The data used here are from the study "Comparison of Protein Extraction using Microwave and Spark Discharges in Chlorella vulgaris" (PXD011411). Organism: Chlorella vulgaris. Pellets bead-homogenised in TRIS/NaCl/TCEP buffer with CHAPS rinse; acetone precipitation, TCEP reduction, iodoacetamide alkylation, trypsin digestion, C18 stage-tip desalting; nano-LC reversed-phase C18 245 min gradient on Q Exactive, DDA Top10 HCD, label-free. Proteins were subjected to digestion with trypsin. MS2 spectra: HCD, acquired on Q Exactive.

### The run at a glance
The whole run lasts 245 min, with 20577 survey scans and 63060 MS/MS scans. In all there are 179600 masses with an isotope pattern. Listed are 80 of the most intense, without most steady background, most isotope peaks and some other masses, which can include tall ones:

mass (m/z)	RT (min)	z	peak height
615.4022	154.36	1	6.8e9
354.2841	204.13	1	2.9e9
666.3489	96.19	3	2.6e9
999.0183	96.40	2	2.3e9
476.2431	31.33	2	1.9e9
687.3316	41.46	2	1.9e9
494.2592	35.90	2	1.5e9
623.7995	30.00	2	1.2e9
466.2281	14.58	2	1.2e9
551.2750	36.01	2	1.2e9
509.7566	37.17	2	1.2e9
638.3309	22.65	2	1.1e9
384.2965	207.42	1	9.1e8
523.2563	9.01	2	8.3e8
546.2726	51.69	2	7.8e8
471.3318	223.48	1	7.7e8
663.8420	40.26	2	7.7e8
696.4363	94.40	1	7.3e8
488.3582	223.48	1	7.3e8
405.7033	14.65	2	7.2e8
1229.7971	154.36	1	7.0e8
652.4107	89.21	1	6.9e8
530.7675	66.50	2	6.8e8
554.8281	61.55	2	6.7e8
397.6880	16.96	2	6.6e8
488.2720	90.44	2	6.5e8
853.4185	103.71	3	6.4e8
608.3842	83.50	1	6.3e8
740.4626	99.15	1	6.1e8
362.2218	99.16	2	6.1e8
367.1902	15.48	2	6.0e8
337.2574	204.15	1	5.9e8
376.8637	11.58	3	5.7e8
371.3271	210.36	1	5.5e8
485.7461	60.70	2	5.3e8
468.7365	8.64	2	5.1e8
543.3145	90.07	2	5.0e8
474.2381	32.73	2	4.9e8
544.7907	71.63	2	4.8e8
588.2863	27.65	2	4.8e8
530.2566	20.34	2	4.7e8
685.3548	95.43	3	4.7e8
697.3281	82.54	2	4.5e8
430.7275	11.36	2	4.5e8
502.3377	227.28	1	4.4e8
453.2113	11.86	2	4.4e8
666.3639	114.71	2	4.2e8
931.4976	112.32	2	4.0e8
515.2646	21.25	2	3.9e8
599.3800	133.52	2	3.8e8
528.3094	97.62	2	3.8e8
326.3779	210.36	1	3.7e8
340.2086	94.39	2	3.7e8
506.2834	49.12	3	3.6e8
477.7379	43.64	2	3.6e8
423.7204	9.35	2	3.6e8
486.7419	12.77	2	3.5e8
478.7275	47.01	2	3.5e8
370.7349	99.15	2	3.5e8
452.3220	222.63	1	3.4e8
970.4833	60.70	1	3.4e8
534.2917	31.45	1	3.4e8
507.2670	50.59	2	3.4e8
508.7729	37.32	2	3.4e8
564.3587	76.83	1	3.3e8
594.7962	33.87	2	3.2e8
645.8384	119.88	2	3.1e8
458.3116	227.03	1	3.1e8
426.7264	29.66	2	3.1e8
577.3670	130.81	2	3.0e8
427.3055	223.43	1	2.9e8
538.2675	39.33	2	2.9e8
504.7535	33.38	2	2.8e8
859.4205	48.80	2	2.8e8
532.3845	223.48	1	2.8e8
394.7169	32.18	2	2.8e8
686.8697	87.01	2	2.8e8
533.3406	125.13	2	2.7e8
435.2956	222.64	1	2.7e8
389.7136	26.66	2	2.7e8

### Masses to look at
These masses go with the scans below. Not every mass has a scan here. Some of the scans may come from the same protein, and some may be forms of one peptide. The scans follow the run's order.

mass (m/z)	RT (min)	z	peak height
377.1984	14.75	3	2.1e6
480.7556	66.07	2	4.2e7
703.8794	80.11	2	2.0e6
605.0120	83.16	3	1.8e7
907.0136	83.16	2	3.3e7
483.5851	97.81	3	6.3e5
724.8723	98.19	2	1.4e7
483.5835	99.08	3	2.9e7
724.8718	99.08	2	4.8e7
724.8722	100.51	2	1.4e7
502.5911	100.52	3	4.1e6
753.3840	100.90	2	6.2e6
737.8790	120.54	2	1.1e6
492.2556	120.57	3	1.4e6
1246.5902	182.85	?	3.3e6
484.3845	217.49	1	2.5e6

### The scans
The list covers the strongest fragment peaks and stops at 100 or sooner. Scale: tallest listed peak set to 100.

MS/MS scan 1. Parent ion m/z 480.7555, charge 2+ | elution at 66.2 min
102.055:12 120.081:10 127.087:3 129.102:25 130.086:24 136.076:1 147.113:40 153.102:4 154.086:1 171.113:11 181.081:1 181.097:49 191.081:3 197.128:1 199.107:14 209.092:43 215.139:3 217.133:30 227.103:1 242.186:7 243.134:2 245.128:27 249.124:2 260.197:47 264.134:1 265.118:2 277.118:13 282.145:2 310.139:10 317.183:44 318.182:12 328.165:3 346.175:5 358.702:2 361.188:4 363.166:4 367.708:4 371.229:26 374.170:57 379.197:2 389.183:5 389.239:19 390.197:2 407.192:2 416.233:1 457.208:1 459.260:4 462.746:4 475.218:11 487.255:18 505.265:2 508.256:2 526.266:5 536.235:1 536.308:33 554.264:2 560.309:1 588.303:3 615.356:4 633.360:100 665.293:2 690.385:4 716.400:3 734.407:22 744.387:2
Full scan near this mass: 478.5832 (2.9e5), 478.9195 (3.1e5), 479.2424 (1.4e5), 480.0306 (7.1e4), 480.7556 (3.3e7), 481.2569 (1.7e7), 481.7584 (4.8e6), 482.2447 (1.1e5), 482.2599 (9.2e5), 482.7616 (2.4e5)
Ion assignments: 102.06 = a1, 120.08 = immonium F, 129.10 = y1-H2O, 130.09 = y1-NH3, 147.11 = y1, 199.11 = a2, 209.09 = b2-H2O, 215.14 = internal-EL-CO, 217.13 = internal-PF-CO, 227.10 = b2, 242.19 = y2-H2O, 243.13 = internal-EL, 245.13 = internal-PF, 249.12 = internal-FE-CO, 260.20 = y2, 277.12 = internal-FE, 310.14 = b3-H2O, 317.18 = y5²⁺, 328.17 = internal-TPF-H2O, 346.18 = internal-TPF, 358.70 = y6-H2O²⁺, 367.71 = y6²⁺, 371.23 = y3-H2O, 374.17 = internal-PFE, 389.24 = y3, 407.19 = b4-H2O, 416.23 = y7²⁺, 475.22 = internal-TPFE, 487.26 = internal-PFEL, 536.31 = y4, 554.26 = b5-H2O, 633.36 = y5, 716.40 = y6-H2O, 734.41 = y6
Candidates, best first:
1) EPTPFELK 98%

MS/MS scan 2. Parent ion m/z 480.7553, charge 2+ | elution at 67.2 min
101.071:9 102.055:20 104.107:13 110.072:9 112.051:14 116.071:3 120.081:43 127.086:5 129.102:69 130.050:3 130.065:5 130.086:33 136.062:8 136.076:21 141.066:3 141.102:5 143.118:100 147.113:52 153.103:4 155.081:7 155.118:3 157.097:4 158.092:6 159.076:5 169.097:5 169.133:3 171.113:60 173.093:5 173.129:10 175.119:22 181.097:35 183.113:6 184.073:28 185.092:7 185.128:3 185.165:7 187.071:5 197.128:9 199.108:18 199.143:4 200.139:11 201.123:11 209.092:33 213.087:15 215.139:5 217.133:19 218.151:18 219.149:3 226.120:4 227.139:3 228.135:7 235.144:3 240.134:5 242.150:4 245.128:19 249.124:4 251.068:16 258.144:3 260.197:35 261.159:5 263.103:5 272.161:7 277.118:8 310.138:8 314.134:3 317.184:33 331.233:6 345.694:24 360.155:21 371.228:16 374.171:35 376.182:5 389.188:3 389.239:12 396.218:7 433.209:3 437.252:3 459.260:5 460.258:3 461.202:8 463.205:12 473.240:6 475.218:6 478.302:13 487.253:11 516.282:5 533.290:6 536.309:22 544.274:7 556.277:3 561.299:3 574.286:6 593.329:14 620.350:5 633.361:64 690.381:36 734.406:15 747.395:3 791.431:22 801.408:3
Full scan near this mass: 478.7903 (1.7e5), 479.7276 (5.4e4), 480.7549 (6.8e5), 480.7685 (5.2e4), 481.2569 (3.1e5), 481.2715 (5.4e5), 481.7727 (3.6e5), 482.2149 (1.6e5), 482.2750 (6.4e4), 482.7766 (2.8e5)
Same precursor as scan 1. Recurring here: that scan's y1, y2, y3, y4, y5, y5²⁺ and y6.
Ion assignments: 102.06 = a1, 120.08 = immonium F, 129.10 = y1-H2O, 130.09 = y1-NH3, 147.11 = y1, 199.11 = a2, 209.09 = b2-H2O, 260.20 = y2, 310.14 = b3-H2O, 317.18 = y5²⁺, 371.23 = y3-H2O, 374.17 = internal-PFE, 389.24 = y3, 475.22 = internal-TPFE, 487.25 = internal-PFEL, 536.31 = y4, 633.36 = y5, 734.41 = y6
Candidates, best first:
1) EPTPFELK 95%

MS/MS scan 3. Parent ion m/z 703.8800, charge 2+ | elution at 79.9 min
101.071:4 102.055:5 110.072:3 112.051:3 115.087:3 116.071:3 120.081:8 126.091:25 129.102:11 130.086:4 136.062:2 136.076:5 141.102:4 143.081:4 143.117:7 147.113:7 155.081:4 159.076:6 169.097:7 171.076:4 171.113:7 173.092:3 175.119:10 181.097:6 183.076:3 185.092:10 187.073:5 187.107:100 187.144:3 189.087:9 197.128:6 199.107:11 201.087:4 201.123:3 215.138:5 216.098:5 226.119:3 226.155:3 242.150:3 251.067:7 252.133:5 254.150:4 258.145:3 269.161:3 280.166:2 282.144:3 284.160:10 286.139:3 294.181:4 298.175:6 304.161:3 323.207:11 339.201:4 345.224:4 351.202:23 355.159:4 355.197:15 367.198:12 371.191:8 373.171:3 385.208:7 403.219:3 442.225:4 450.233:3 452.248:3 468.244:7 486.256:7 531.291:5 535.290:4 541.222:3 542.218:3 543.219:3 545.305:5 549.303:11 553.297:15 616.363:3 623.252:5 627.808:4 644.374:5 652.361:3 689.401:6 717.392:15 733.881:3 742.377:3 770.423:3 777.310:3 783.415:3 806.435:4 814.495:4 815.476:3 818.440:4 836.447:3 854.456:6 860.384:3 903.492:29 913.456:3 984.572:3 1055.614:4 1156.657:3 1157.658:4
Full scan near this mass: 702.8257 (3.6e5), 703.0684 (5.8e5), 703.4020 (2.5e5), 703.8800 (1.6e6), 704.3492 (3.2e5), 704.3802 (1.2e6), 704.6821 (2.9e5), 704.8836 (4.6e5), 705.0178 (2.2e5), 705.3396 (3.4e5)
Ion assignments: 169.10 = y2-H2O, 171.08 = b2-H2O, 187.11 = y2, 189.09 = b2, 252.13 = internal-PPG, 254.15 = internal-PGV, 258.15 = y3, 280.17 = internal-VPT-H2O, 284.16 = b3-H2O, 298.18 = internal-VPT, 351.20 = internal-PPGV, 355.20 = y4, 367.20 = internal-PTPA, 385.21 = b4-H2O, 403.22 = b4, 452.25 = internal-PGVPT, 486.26 = b5-H2O, 535.29 = y6-H2O, 549.30 = internal-PPGVPT, 553.30 = y6, 652.36 = y7, 806.44 = y9, 836.45 = b9-H2O, 854.46 = b9, 903.49 = y10
Candidates, best first:
1) STITTPPGVPTPAPA 99%

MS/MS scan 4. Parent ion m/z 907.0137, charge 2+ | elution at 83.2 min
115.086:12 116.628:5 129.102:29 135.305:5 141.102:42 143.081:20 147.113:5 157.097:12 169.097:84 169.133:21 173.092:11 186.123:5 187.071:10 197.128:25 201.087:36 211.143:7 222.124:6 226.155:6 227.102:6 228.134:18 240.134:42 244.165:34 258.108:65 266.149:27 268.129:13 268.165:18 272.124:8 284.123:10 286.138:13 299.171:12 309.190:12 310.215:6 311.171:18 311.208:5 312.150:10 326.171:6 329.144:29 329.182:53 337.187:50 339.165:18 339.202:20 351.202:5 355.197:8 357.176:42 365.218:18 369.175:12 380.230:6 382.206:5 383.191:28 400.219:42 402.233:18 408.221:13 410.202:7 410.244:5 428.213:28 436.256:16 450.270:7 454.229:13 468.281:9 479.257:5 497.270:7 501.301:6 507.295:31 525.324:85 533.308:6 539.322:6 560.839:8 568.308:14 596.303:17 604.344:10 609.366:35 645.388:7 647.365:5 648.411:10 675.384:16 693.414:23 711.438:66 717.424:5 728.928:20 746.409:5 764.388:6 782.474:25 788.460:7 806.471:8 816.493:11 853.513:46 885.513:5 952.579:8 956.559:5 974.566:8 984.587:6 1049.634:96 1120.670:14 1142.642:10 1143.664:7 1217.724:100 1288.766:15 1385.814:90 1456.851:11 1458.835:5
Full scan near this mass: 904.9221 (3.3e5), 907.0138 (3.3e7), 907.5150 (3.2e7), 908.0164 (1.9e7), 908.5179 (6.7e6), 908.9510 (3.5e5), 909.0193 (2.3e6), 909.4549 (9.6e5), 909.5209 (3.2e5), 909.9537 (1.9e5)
Ion assignments: 115.09 = internal-AA-CO, 129.10 = y1-H2O, 141.10 = internal-AP-CO, 143.08 = internal-AA, 147.11 = y1, 157.10 = internal-GV, 169.10 = internal-AP, 169.13 = internal-PV-CO, 173.09 = a2, 187.07 = internal-EG, 197.13 = internal-PV, 201.09 = b2, 211.14 = internal-PL, 226.16 = y2-H2O, 228.13 = internal-GVA, 240.13 = internal-APA, 244.17 = y2, 258.11 = b3, 266.15 = internal-PAP, 268.13 = internal-EGV-H2O, 268.17 = internal-VAP, 286.14 = internal-EGV, 329.18 = a4, 337.19 = internal-APAP, 339.17 = b4-H2O, 339.20 = internal-VAPA, 355.20 = internal-VSAP, 357.18 = b4, 365.22 = internal-PAPV, 400.22 = a5, 402.23 = y4, 410.20 = b5-H2O, 428.21 = b5, 436.26 = internal-PAPVA, 468.28 = y10-NH3²⁺, 501.30 = y5, 507.30 = internal-PAPVAA, 525.32 = y11²⁺, 533.31 = internal-PAPAPV, 560.84 = y12²⁺, 568.31 = a7, 596.30 = b7, 609.37 = y13²⁺, 693.41 = y15²⁺, 711.44 = y7, 728.93 = y16²⁺, 764.39 = b9, 782.47 = y8, 853.51 = y9, 952.58 = y10, 1049.63 = y11, 1120.67 = y12, 1217.72 = y13, 1288.77 = y14, 1385.81 = y15, 1456.85 = y16
Candidates, best first:
1) AEGVAPAPAPVAAPLVSAPK 99%

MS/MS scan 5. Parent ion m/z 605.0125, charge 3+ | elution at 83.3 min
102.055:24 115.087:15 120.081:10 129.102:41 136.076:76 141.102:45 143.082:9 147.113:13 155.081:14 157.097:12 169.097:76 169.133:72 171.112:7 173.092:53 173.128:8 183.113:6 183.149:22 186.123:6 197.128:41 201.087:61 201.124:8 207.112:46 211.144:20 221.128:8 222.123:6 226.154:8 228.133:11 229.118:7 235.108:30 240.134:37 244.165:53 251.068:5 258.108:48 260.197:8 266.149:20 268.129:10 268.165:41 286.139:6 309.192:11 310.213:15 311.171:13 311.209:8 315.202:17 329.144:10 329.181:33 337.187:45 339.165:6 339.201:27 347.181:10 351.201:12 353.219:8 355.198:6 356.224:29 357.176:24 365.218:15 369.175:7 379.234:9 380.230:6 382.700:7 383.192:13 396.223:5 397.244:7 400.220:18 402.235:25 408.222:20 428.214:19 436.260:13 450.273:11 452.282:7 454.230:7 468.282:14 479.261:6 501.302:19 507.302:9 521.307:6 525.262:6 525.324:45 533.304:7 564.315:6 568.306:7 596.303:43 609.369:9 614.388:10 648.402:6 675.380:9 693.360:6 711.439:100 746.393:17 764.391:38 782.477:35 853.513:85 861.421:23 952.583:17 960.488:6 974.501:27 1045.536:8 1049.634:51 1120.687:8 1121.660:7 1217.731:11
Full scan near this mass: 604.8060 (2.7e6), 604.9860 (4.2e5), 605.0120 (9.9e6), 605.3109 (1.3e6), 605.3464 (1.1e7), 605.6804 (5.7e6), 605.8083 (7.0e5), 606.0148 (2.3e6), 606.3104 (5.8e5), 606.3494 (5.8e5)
Same neutral mass as scan 4, at another charge and at about the same time. The peaks in common include scan 4's y7, y8, y9, y10, y11, y11²⁺, y13 and y13²⁺.
Ion assignments: 102.06 = immonium E, 115.09 = internal-AA-CO, 129.10 = y1-H2O, 141.10 = internal-AP-CO, 143.08 = internal-AA, 147.11 = y1, 157.10 = internal-GV, 169.10 = internal-AP, 169.13 = internal-PV-CO, 171.11 = internal-VA, 173.09 = a2, 183.15 = internal-PL-CO, 197.13 = internal-PV, 201.09 = b2, 211.14 = internal-PL, 226.15 = y2-H2O, 228.13 = internal-GVA, 240.13 = internal-APA, 244.17 = y2, 258.11 = b3, 266.15 = internal-PAP, 268.13 = internal-EGV-H2O, 268.17 = internal-VAP, 286.14 = internal-EGV, 310.21 = internal-PLV, 315.20 = y3, 329.18 = a4, 337.19 = internal-APAP, 339.17 = b4-H2O, 339.20 = internal-VAPA, 353.22 = internal-AAPL, 355.20 = internal-VSAP, 356.22 = y7²⁺, 357.18 = b4, 365.22 = internal-PAPV, 397.24 = internal-PLVS, 400.22 = a5, 402.24 = y4, 428.21 = b5, 468.28 = y10-NH3²⁺, 501.30 = y5, 525.26 = b6, 525.32 = y11²⁺, 533.30 = internal-PAPAPV, 568.31 = a7, 596.30 = b7, 609.37 = y13²⁺, 614.39 = y6, 693.36 = b8, 711.44 = y7, 764.39 = b9, 782.48 = y8, 853.51 = y9, 952.58 = y10, 1049.63 = y11, 1217.73 = y13
Candidates, best first:
1) AEGVAPAPAPVAAPLVSAPK 99%

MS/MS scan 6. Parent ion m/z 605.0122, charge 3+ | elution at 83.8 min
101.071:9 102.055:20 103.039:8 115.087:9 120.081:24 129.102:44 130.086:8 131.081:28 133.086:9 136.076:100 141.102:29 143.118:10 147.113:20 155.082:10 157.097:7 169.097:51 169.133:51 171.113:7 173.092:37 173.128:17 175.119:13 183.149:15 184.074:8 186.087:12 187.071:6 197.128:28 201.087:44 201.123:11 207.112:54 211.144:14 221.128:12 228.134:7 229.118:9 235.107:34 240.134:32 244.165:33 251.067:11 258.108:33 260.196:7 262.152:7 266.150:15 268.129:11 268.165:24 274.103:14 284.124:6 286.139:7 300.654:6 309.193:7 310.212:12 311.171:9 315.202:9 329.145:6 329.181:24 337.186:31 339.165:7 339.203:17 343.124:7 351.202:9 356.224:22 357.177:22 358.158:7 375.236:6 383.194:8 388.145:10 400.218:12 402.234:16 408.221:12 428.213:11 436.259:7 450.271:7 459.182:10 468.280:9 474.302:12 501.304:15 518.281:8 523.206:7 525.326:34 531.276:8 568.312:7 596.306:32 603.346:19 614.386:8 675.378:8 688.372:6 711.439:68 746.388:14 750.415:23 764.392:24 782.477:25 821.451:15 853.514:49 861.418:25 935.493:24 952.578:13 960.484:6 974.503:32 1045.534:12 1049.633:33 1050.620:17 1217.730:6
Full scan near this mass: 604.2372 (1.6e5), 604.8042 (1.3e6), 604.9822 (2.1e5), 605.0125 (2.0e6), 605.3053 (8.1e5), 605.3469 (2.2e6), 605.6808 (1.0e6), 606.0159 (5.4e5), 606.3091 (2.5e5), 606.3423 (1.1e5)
The same precursor as scan 5. Recurring here: that scan's y7, y7²⁺, y8, y9, y10, y11, y11²⁺ and y13.
Ion assignments: 102.06 = immonium E, 129.10 = y1-H2O, 130.09 = y1-NH3, 147.11 = y1, 173.09 = a2, 201.09 = b2, 228.13 = internal-GVA, 240.13 = internal-APA, 244.17 = y2, 258.11 = b3, 266.15 = internal-PAP, 268.13 = internal-EGV-H2O, 268.17 = internal-VAP, 286.14 = internal-EGV, 310.21 = internal-PLV, 315.20 = y3, 329.18 = a4, 337.19 = internal-APAP, 339.17 = b4-H2O, 339.20 = internal-VAPA, 356.22 = y7²⁺, 357.18 = b4, 400.22 = a5, 402.23 = y4, 428.21 = b5, 468.28 = y10-NH3²⁺, 501.30 = y5, 525.33 = y11²⁺, 568.31 = a7, 596.31 = b7, 614.39 = y6, 711.44 = y7, 746.39 = b9-H2O, 764.39 = b9, 782.48 = y8, 853.51 = y9, 952.58 = y10, 1049.63 = y11, 1217.73 = y13
Candidates, best first:
1) AEGVAPAPAPVAAPLVSAPK 99%

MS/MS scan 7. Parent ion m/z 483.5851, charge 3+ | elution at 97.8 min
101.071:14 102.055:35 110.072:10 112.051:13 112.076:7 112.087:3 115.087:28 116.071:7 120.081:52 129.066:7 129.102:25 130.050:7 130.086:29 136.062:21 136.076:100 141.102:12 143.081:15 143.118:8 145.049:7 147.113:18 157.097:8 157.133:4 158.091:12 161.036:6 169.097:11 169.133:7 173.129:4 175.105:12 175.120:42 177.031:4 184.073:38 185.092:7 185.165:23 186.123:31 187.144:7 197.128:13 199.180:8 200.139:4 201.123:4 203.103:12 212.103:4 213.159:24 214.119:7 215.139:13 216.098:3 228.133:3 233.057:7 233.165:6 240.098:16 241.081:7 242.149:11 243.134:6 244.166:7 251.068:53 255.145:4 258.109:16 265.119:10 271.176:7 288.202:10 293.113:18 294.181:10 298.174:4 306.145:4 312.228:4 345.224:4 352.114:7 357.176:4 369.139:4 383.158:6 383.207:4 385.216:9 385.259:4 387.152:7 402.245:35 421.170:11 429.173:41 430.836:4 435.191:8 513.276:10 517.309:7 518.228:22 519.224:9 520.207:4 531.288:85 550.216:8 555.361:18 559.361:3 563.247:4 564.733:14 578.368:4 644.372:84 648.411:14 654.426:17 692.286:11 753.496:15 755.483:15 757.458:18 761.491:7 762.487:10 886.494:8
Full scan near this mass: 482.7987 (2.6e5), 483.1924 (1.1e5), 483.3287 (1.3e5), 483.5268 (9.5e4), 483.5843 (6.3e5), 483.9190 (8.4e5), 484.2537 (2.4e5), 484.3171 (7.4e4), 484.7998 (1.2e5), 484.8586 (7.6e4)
Ion assignments: 101.07 = immonium Q, 102.06 = immonium E, 112.09 = immonium R-NH3, 115.09 = a2, 136.08 = immonium Y, 143.08 = b2, 158.09 = y1-NH3, 175.12 = y1, 271.18 = y2-NH3, 288.20 = y2, 306.15 = b3, 357.18 = internal-LEN, 369.14 = internal-EQE-H2O, 385.22 = y3-NH3, 387.15 = internal-EQE, 402.25 = y3, 421.17 = internal-YEQ, 435.19 = b4, 513.28 = y4-H2O, 531.29 = y4, 550.22 = internal-YEQE, 563.25 = b5, 644.37 = y5, 692.29 = b6, 757.46 = y6, 886.49 = y7
Candidates, best first:
1) AAYEQELLENLR 99%

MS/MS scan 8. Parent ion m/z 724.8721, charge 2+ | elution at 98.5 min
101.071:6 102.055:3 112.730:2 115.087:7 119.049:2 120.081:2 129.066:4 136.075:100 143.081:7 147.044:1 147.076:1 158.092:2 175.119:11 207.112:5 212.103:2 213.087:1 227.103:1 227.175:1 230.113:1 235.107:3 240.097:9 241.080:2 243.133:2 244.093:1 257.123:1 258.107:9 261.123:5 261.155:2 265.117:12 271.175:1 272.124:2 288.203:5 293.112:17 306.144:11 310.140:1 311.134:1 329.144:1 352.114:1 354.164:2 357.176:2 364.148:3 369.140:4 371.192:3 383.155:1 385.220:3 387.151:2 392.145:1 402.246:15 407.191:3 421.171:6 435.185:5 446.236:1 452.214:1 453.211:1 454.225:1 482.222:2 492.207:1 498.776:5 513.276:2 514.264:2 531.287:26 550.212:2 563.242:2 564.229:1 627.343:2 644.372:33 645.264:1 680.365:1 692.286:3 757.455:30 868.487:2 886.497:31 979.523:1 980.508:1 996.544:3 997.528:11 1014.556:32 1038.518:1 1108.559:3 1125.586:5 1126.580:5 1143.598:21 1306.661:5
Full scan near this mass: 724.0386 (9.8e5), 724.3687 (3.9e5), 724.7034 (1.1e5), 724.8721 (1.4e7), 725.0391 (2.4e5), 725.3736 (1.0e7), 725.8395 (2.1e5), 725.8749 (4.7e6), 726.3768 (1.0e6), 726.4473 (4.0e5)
Same neutral mass as scan 7, in a different charge state. The peaks in common include scan 7's b6, y1, y2, y3, y4, y5, y6 and y7.
Ion assignments: 101.07 = immonium Q, 102.06 = immonium E, 115.09 = a2, 136.08 = immonium Y, 143.08 = b2, 158.09 = y1-NH3, 175.12 = y1, 207.11 = internal-AY-CO, 227.18 = internal-LL, 230.11 = internal-EQ-CO, 235.11 = internal-AY, 240.10 = internal-EQ-H2O, 243.13 = internal-EL, 244.09 = internal-EN, 258.11 = internal-EQ, 265.12 = internal-YE-CO, 271.18 = y2-NH3, 288.20 = y2, 293.11 = internal-YE, 306.14 = b3, 357.18 = internal-LEN, 364.15 = internal-AYE, 369.14 = internal-EQE-H2O, 371.19 = internal-QEL, 385.22 = y3-NH3, 387.15 = internal-EQE, 402.25 = y3, 407.19 = a4, 421.17 = internal-YEQ, 435.19 = b4, 492.21 = internal-AYEQ, 498.78 = y8-H2O²⁺, 513.28 = y4-H2O, 514.26 = y4-NH3, 531.29 = y4, 550.21 = internal-YEQE, 563.24 = b5, 627.34 = y5-NH3, 644.37 = y5, 692.29 = b6, 757.46 = y6, 868.49 = y7-H2O, 886.50 = y7, 996.54 = y8-H2O, 997.53 = y8-NH3, 1014.56 = y8, 1125.59 = y9-H2O, 1126.58 = y9-NH3, 1143.60 = y9, 1306.66 = y10
Candidates, best first:
1) AAYEQELLENLR 99%

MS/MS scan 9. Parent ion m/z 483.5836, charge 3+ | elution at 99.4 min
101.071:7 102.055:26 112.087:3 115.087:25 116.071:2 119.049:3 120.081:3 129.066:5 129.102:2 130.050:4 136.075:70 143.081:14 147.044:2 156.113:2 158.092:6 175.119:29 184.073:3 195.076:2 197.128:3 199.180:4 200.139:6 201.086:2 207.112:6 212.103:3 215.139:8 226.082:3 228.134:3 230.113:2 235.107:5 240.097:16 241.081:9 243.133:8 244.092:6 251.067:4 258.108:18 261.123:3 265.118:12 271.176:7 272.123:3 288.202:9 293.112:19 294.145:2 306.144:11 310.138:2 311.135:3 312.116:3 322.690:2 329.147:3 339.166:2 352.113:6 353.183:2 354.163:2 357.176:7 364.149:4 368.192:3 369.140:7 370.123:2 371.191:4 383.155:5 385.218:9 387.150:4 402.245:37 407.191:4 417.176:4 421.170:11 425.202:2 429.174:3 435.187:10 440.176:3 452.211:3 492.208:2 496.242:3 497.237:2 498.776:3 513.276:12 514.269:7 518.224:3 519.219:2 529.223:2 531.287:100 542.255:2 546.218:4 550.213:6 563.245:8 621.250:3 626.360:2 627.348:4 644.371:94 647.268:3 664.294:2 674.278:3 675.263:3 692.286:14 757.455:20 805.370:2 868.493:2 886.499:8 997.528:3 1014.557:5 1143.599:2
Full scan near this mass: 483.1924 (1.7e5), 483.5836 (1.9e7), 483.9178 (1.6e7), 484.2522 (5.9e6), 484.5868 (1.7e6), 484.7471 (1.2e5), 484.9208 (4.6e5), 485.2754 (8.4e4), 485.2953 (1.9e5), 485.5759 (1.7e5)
Same neutral mass as scan 8, in a different charge state. Recurring here: that scan's y2, y3, y4, y5, y6, y7, y8 and y9.
Ion assignments: 101.07 = immonium Q, 102.06 = immonium E, 112.09 = immonium R-NH3, 115.09 = a2, 136.08 = immonium Y, 143.08 = b2, 158.09 = y1-NH3, 175.12 = y1, 200.14 = internal-NL-CO, 207.11 = internal-AY-CO, 215.14 = internal-EL-CO, 226.08 = internal-EN-H2O, 228.13 = internal-NL, 230.11 = internal-EQ-CO, 235.11 = internal-AY, 240.10 = internal-EQ-H2O, 243.13 = internal-EL, 244.09 = internal-EN, 258.11 = internal-EQ, 265.12 = internal-YE-CO, 271.18 = y2-NH3, 288.20 = y2, 293.11 = internal-YE, 306.14 = b3, 322.69 = y5²⁺, 339.17 = internal-LEN-H2O, 353.18 = internal-QEL-H2O, 357.18 = internal-LEN, 364.15 = internal-AYE, 369.14 = internal-EQE-H2O, 371.19 = internal-QEL, 385.22 = y3-NH3, 387.15 = internal-EQE, 402.25 = y3, 407.19 = a4, 417.18 = b4-H2O, 421.17 = internal-YEQ, 435.19 = b4, 492.21 = internal-AYEQ, 498.78 = y8-H2O²⁺, 513.28 = y4-H2O, 531.29 = y4, 546.22 = b5-NH3, 550.21 = internal-YEQE, 563.25 = b5, 626.36 = y5-H2O, 627.35 = y5-NH3, 644.37 = y5, 664.29 = a6, 674.28 = b6-H2O, 675.26 = b6-NH3, 692.29 = b6, 757.46 = y6, 805.37 = b7, 868.49 = y7-H2O, 886.50 = y7, 997.53 = y8-NH3, 1014.56 = y8, 1143.60 = y9
Candidates, best first:
1) AAYEQELLENLR 99%

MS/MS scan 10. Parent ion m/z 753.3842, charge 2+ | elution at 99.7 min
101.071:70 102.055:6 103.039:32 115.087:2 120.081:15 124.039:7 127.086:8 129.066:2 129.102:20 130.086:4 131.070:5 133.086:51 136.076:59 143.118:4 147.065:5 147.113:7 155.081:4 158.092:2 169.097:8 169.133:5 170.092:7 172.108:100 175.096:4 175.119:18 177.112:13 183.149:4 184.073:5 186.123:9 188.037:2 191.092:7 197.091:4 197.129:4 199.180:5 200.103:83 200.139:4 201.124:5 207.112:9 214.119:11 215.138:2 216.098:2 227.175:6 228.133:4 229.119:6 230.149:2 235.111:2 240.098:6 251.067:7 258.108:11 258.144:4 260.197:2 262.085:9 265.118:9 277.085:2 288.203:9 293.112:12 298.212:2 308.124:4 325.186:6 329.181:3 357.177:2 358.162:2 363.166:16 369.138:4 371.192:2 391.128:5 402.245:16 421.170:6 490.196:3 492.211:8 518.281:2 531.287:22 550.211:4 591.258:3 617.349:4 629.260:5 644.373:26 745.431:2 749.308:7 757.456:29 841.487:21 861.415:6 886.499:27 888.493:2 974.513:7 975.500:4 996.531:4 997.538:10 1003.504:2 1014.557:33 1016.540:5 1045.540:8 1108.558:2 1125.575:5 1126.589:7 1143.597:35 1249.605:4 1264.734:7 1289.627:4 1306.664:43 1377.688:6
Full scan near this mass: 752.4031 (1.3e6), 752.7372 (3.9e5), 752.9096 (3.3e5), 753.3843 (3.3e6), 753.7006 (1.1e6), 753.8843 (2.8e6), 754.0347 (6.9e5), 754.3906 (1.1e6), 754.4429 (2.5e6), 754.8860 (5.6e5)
Relative to scan 7, this peptide measures about 57.02 Da heavier. Shared peaks include that scan's y1, y2, y3, y4, y5, y6 and y7. Moved by the same mass: scan 7's b2 to 200.10, b3 to 363.17, b4 to 492.21, b6 to 749.31.
Ion assignments: 101.07 = a1, 102.06 = immonium E, 129.07 = b1, 136.08 = immonium Y, 158.09 = y1-NH3, 172.11 = a2, 175.12 = y1, 199.18 = internal-LL-CO, 200.10 = b2, 200.14 = internal-NL-CO, 227.18 = internal-LL, 228.13 = internal-NL, 240.10 = internal-EQ-H2O, 258.11 = internal-EQ, 265.12 = internal-YE-CO, 288.20 = y2, 293.11 = internal-YE, 357.18 = internal-LEN, 363.17 = b3, 371.19 = internal-QEL, 402.25 = y3, 421.17 = internal-YEQ, 492.21 = b4, 531.29 = y4, 550.21 = internal-YEQE, 644.37 = y5, 749.31 = b6, 757.46 = y6, 886.50 = y7, 997.54 = y8-NH3, 1014.56 = y8, 1143.60 = y9, 1289.63 = y10-NH3, 1306.66 = y10, 1377.69 = y11
Candidates, best first:
1) (+57.02)-AAYEQELLENLR 85%

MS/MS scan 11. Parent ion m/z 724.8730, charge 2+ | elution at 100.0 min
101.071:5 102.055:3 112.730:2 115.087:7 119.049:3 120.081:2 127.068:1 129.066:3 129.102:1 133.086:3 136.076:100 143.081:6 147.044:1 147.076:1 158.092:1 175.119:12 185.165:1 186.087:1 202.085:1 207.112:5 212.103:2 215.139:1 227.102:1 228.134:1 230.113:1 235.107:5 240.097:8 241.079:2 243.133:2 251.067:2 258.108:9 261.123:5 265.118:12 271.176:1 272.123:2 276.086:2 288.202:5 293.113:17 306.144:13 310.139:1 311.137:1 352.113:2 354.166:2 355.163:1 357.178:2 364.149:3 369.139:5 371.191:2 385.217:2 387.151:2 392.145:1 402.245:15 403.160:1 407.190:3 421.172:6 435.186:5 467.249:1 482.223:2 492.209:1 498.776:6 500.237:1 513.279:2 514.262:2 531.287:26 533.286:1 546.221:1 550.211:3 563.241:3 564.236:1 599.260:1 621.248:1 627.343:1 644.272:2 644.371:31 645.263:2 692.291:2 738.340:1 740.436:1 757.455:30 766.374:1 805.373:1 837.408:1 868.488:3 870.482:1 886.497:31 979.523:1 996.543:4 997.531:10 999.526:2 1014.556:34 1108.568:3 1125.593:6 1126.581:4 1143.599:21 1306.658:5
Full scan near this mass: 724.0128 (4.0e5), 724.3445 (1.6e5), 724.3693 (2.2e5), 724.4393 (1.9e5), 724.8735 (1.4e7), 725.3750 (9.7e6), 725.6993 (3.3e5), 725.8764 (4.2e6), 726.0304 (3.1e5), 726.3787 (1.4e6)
The same precursor as scan 8, but 2 min later. Shared peaks include that scan's y3, y4, y5, y6, y7, y8, y9 and y10.
Ion assignments: 101.07 = immonium Q, 102.06 = immonium E, 115.09 = a2, 136.08 = immonium Y, 143.08 = b2, 158.09 = y1-NH3, 175.12 = y1, 207.11 = internal-AY-CO, 215.14 = internal-EL-CO, 228.13 = internal-NL, 230.11 = internal-EQ-CO, 235.11 = internal-AY, 240.10 = internal-EQ-H2O, 243.13 = internal-EL, 258.11 = internal-EQ, 265.12 = internal-YE-CO, 271.18 = y2-NH3, 288.20 = y2, 293.11 = internal-YE, 306.14 = b3, 357.18 = internal-LEN, 364.15 = internal-AYE, 369.14 = internal-EQE-H2O, 371.19 = internal-QEL, 385.22 = y3-NH3, 387.15 = internal-EQE, 402.25 = y3, 403.16 = internal-YEQ-H2O, 407.19 = a4, 421.17 = internal-YEQ, 435.19 = b4, 492.21 = internal-AYEQ, 498.78 = y8-H2O²⁺, 500.24 = internal-EQEL, 513.28 = y4-H2O, 514.26 = y4-NH3, 531.29 = y4, 546.22 = b5-NH3, 550.21 = internal-YEQE, 563.24 = b5, 627.34 = y5-NH3, 644.37 = y5, 692.29 = b6, 757.46 = y6, 805.37 = b7, 868.49 = y7-H2O, 886.50 = y7, 996.54 = y8-H2O, 997.53 = y8-NH3, 1014.56 = y8, 1125.59 = y9-H2O, 1126.58 = y9-NH3, 1143.60 = y9, 1306.66 = y10
Candidates, best first:
1) AAYEQELLENLR 99%

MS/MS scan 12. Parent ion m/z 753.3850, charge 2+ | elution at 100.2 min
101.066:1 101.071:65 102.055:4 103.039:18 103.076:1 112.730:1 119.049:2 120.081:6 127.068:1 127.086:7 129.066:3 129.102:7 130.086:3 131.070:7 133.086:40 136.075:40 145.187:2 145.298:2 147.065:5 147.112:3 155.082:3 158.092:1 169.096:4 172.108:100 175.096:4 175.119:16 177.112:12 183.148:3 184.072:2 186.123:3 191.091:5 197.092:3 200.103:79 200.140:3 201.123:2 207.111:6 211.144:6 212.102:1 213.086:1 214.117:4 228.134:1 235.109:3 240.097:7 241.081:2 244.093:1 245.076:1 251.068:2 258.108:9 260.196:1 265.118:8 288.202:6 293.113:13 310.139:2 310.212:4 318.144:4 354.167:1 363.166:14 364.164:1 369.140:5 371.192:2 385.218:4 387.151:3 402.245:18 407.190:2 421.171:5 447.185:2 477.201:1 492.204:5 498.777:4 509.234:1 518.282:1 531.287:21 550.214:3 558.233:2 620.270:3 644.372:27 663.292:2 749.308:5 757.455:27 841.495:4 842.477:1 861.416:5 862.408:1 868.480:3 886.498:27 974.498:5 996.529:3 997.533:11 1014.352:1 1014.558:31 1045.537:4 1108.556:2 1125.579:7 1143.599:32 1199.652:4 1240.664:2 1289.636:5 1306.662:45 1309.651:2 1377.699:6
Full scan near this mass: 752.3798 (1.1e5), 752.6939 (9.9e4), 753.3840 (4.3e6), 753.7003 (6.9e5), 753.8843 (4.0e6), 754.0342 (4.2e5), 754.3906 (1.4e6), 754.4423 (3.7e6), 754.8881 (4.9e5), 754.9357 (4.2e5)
Same precursor as scan 10. The peaks in common include that scan's y4, y5, y6, y7, y8, y9, y10 and y11.
Ion assignments: 101.07 = a1, 102.06 = immonium E, 129.07 = b1, 136.08 = immonium Y, 158.09 = y1-NH3, 172.11 = a2, 175.12 = y1, 200.10 = b2, 200.14 = internal-NL-CO, 207.11 = internal-AY-CO, 228.13 = internal-NL, 235.11 = internal-AY, 240.10 = internal-EQ-H2O, 244.09 = internal-EN, 258.11 = internal-EQ, 265.12 = internal-YE-CO, 288.20 = y2, 293.11 = internal-YE, 363.17 = b3, 369.14 = internal-EQE-H2O, 371.19 = internal-QEL, 385.22 = y3-NH3, 387.15 = internal-EQE, 402.25 = y3, 421.17 = internal-YEQ, 492.20 = b4, 498.78 = y8-H2O²⁺, 531.29 = y4, 550.21 = internal-YEQE, 620.27 = b5, 644.37 = y5, 749.31 = b6, 757.46 = y6, 868.48 = y7-H2O, 886.50 = y7, 997.53 = y8-NH3, 1014.56 = y8, 1125.58 = y9-H2O, 1143.60 = y9, 1289.64 = y10-NH3, 1306.66 = y10, 1377.70 = y11
Candidates, best first:
1) (+57.02)-AAYEQELLENLR 90%

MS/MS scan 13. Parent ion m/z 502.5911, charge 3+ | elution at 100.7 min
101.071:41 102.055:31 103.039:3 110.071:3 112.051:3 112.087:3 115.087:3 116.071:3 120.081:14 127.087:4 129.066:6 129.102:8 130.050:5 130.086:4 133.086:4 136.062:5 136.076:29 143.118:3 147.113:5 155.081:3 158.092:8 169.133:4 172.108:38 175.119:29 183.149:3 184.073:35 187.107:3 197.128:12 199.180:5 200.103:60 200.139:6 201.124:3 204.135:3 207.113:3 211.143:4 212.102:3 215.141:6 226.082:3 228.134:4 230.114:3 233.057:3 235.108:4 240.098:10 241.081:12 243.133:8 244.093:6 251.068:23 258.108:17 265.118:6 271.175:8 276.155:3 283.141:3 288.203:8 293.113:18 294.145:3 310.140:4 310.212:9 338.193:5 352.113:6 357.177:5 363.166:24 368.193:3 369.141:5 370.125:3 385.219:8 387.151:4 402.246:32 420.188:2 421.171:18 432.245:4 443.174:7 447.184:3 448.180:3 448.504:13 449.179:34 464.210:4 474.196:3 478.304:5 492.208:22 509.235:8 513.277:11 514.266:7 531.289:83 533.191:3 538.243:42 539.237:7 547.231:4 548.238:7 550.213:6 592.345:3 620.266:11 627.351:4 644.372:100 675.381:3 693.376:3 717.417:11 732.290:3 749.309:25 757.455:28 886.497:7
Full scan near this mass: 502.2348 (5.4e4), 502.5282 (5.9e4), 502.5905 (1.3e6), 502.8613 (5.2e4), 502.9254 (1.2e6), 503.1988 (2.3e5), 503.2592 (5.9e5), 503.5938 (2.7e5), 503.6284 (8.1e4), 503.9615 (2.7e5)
Same neutral mass as scan 10, in a different charge state. The peaks in common include scan 10's b6, y1, y2, y3, y4, y5, y6 and y7.
Ion assignments: 101.07 = a1, 102.06 = immonium E, 112.09 = immonium R-NH3, 129.07 = b1, 136.08 = immonium Y, 158.09 = y1-NH3, 172.11 = a2, 175.12 = y1, 200.10 = b2, 200.14 = internal-NL-CO, 207.11 = internal-AY-CO, 226.08 = internal-EN-H2O, 228.13 = internal-NL, 230.11 = internal-EQ-CO, 235.11 = internal-AY, 240.10 = internal-EQ-H2O, 243.13 = internal-EL, 244.09 = internal-EN, 258.11 = internal-EQ, 265.12 = internal-YE-CO, 271.18 = y2-NH3, 288.20 = y2, 293.11 = internal-YE, 357.18 = internal-LEN, 363.17 = b3, 369.14 = internal-EQE-H2O, 385.22 = y3-NH3, 387.15 = internal-EQE, 402.25 = y3, 421.17 = internal-YEQ, 464.21 = a4, 474.20 = b4-H2O, 492.21 = b4, 513.28 = y4-H2O, 514.27 = y4-NH3, 531.29 = y4, 550.21 = internal-YEQE, 620.27 = b5, 627.35 = y5-NH3, 644.37 = y5, 732.29 = b6-NH3, 749.31 = b6, 757.46 = y6, 886.50 = y7
Candidates, best first:
1) (+57.02)-AAYEQELLENLR 90%

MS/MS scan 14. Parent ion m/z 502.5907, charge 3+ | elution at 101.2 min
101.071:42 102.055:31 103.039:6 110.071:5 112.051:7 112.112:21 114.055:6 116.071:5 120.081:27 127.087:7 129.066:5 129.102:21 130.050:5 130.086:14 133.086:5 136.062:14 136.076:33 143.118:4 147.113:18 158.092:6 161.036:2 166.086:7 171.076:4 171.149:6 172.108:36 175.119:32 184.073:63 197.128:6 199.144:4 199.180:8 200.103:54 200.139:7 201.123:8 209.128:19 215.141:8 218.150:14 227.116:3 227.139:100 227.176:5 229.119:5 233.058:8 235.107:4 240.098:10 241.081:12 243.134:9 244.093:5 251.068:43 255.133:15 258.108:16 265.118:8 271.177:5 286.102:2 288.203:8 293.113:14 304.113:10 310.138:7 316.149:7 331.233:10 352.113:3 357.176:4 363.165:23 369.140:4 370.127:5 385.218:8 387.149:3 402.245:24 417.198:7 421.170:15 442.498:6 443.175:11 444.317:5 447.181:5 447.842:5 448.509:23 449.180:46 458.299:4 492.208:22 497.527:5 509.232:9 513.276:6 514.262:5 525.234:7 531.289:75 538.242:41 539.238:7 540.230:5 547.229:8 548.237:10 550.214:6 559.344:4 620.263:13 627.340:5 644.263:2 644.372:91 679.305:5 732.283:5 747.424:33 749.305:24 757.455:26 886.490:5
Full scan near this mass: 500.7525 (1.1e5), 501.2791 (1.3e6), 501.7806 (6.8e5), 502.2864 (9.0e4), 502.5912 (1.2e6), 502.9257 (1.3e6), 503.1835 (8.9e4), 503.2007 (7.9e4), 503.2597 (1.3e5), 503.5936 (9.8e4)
Same precursor as scan 13. Shared peaks include that scan's b5, b6, y1, y2, y3, y4, y5 and y6.
Ion assignments: 101.07 = a1, 102.06 = immonium E, 129.07 = b1, 136.08 = immonium Y, 158.09 = y1-NH3, 172.11 = a2, 175.12 = y1, 200.10 = b2, 271.18 = y2-NH3, 288.20 = y2, 357.18 = internal-LEN, 363.17 = b3, 369.14 = internal-EQE-H2O, 385.22 = y3-NH3, 387.15 = internal-EQE, 402.25 = y3, 421.17 = internal-YEQ, 492.21 = b4, 513.28 = y4-H2O, 514.26 = y4-NH3, 531.29 = y4, 550.21 = internal-YEQE, 620.26 = b5, 627.34 = y5-NH3, 644.37 = y5, 732.28 = b6-NH3, 749.31 = b6, 757.46 = y6
Candidates, best first:
1) (+57.02)-AAYEQELLENLR 90%

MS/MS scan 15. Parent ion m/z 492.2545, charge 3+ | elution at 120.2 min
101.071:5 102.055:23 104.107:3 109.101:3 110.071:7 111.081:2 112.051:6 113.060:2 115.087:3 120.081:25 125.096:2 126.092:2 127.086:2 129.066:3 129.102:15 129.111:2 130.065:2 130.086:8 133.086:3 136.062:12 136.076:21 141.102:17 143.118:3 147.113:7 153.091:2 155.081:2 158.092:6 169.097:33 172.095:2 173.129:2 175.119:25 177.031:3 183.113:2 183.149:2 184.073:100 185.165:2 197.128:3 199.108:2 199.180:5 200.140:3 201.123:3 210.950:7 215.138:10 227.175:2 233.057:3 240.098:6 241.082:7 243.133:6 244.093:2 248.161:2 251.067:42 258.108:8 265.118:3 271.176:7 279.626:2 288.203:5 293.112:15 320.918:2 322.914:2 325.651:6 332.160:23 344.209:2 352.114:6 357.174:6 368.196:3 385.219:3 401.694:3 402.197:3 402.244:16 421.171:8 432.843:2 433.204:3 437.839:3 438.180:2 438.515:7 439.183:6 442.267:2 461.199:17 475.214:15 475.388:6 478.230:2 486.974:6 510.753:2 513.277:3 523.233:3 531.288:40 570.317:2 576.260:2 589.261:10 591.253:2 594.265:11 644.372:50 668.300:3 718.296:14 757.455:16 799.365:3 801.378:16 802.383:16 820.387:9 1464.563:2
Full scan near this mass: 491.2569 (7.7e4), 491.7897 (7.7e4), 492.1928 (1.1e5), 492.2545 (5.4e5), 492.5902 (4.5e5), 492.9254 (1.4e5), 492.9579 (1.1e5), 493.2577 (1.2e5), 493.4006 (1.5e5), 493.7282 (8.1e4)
Relative to scan 7, the neutral mass is about 26.01 Da heavier. Shared peaks include that scan's y1, y2, y3, y4, y5 and y6. Moved by the same mass: that scan's b3 to 332.16, b4 to 461.20, b5 to 589.26, b6 to 718.30.
Ion assignments: 101.07 = immonium Q, 102.06 = immonium E, 136.08 = immonium Y, 141.10 = a2, 158.09 = y1-NH3, 169.10 = b2, 175.12 = y1, 271.18 = y2-NH3, 288.20 = y2, 332.16 = b3, 357.17 = internal-LEN, 385.22 = y3-NH3, 402.24 = y3, 421.17 = internal-YEQ, 433.20 = a4, 461.20 = b4, 513.28 = y4-H2O, 531.29 = y4, 589.26 = b5, 644.37 = y5, 718.30 = b6, 757.46 = y6
Candidates, best first:
1) (+26.02)-AAYEQELLENLR 90%

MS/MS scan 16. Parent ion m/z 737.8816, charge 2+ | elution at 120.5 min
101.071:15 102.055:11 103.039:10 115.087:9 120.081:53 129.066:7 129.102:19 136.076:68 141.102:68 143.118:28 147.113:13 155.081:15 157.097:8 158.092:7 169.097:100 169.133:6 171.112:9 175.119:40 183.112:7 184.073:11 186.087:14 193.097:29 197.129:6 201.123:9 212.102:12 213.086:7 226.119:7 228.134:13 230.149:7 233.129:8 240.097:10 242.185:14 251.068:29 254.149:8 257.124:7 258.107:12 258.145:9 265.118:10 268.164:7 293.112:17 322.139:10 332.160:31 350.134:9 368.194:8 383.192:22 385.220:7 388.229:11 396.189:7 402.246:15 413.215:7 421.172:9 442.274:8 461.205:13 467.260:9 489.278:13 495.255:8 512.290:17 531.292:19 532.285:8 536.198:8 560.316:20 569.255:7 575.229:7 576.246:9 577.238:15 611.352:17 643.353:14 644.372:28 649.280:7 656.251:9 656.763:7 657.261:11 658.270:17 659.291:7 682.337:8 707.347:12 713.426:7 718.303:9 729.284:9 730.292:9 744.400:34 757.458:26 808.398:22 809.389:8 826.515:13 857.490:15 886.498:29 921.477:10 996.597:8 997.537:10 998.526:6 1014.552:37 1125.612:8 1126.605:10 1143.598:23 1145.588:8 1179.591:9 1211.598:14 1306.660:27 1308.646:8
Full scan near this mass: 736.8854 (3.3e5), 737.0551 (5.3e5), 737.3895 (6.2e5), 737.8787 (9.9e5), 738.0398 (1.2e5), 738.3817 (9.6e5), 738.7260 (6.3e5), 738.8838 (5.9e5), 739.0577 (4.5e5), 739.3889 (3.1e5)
The same neutral mass as scan 15, at another charge and at about the same time. Recurring here: that scan's b3, b4, b6, y1, y3, y4, y5 and y6.
Ion assignments: 101.07 = immonium Q, 102.06 = immonium E, 136.08 = immonium Y, 141.10 = a2, 158.09 = y1-NH3, 169.10 = b2, 175.12 = y1, 332.16 = b3, 385.22 = y3-NH3, 402.25 = y3, 421.17 = internal-YEQ, 461.21 = b4, 531.29 = y4, 644.37 = y5, 718.30 = b6, 757.46 = y6, 886.50 = y7, 997.54 = y8-NH3, 1014.55 = y8, 1143.60 = y9, 1306.66 = y10
Candidates, best first:
1) (+26.02)-AAYEQELLENLR 85%

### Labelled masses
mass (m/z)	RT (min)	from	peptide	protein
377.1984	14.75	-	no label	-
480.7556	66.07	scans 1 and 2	EPTPFELK	Uncharacterized protein (A0A9D4TJV9)
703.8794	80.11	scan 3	STITTPPGVPTPAPA	Uncharacterized protein (A0A9D4TJV9)
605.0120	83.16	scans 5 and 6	AEGVAPAPAPVAAPLVSAPK	Uncharacterized protein (A0A9D4TJV9)
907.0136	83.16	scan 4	AEGVAPAPAPVAAPLVSAPK	Uncharacterized protein (A0A9D4TJV9)
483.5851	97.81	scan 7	AAYEQELLENLR	Uncharacterized protein (A0A9D4TJV9)
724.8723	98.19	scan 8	AAYEQELLENLR	Uncharacterized protein (A0A9D4TJV9)
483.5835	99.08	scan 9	AAYEQELLENLR	Uncharacterized protein (A0A9D4TJV9)
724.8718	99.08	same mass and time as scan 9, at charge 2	AAYEQELLENLR	Uncharacterized protein (A0A9D4TJV9)
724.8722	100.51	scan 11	AAYEQELLENLR	Uncharacterized protein (A0A9D4TJV9)
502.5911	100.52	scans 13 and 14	(+57.02)-AAYEQELLENLR	Uncharacterized protein (A0A9D4TJV9)
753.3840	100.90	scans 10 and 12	(+57.02)-AAYEQELLENLR	Uncharacterized protein (A0A9D4TJV9)
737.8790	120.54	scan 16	(+26.02)-AAYEQELLENLR	Uncharacterized protein (A0A9D4TJV9)
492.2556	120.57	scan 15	(+26.02)-AAYEQELLENLR	Uncharacterized protein (A0A9D4TJV9)
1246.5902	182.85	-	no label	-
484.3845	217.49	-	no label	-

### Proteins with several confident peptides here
- Scans 1, 2, 3, 4, 5, 6, 7, 8, 9, 10, 11, 12, 13, 14, 15 and 16: 4 peptides of Uncharacterized protein (D9Q98_010223, A0A9D4TJV9). These scans cover residues 71-90, 126-140 and 207-226 of its 366 residues.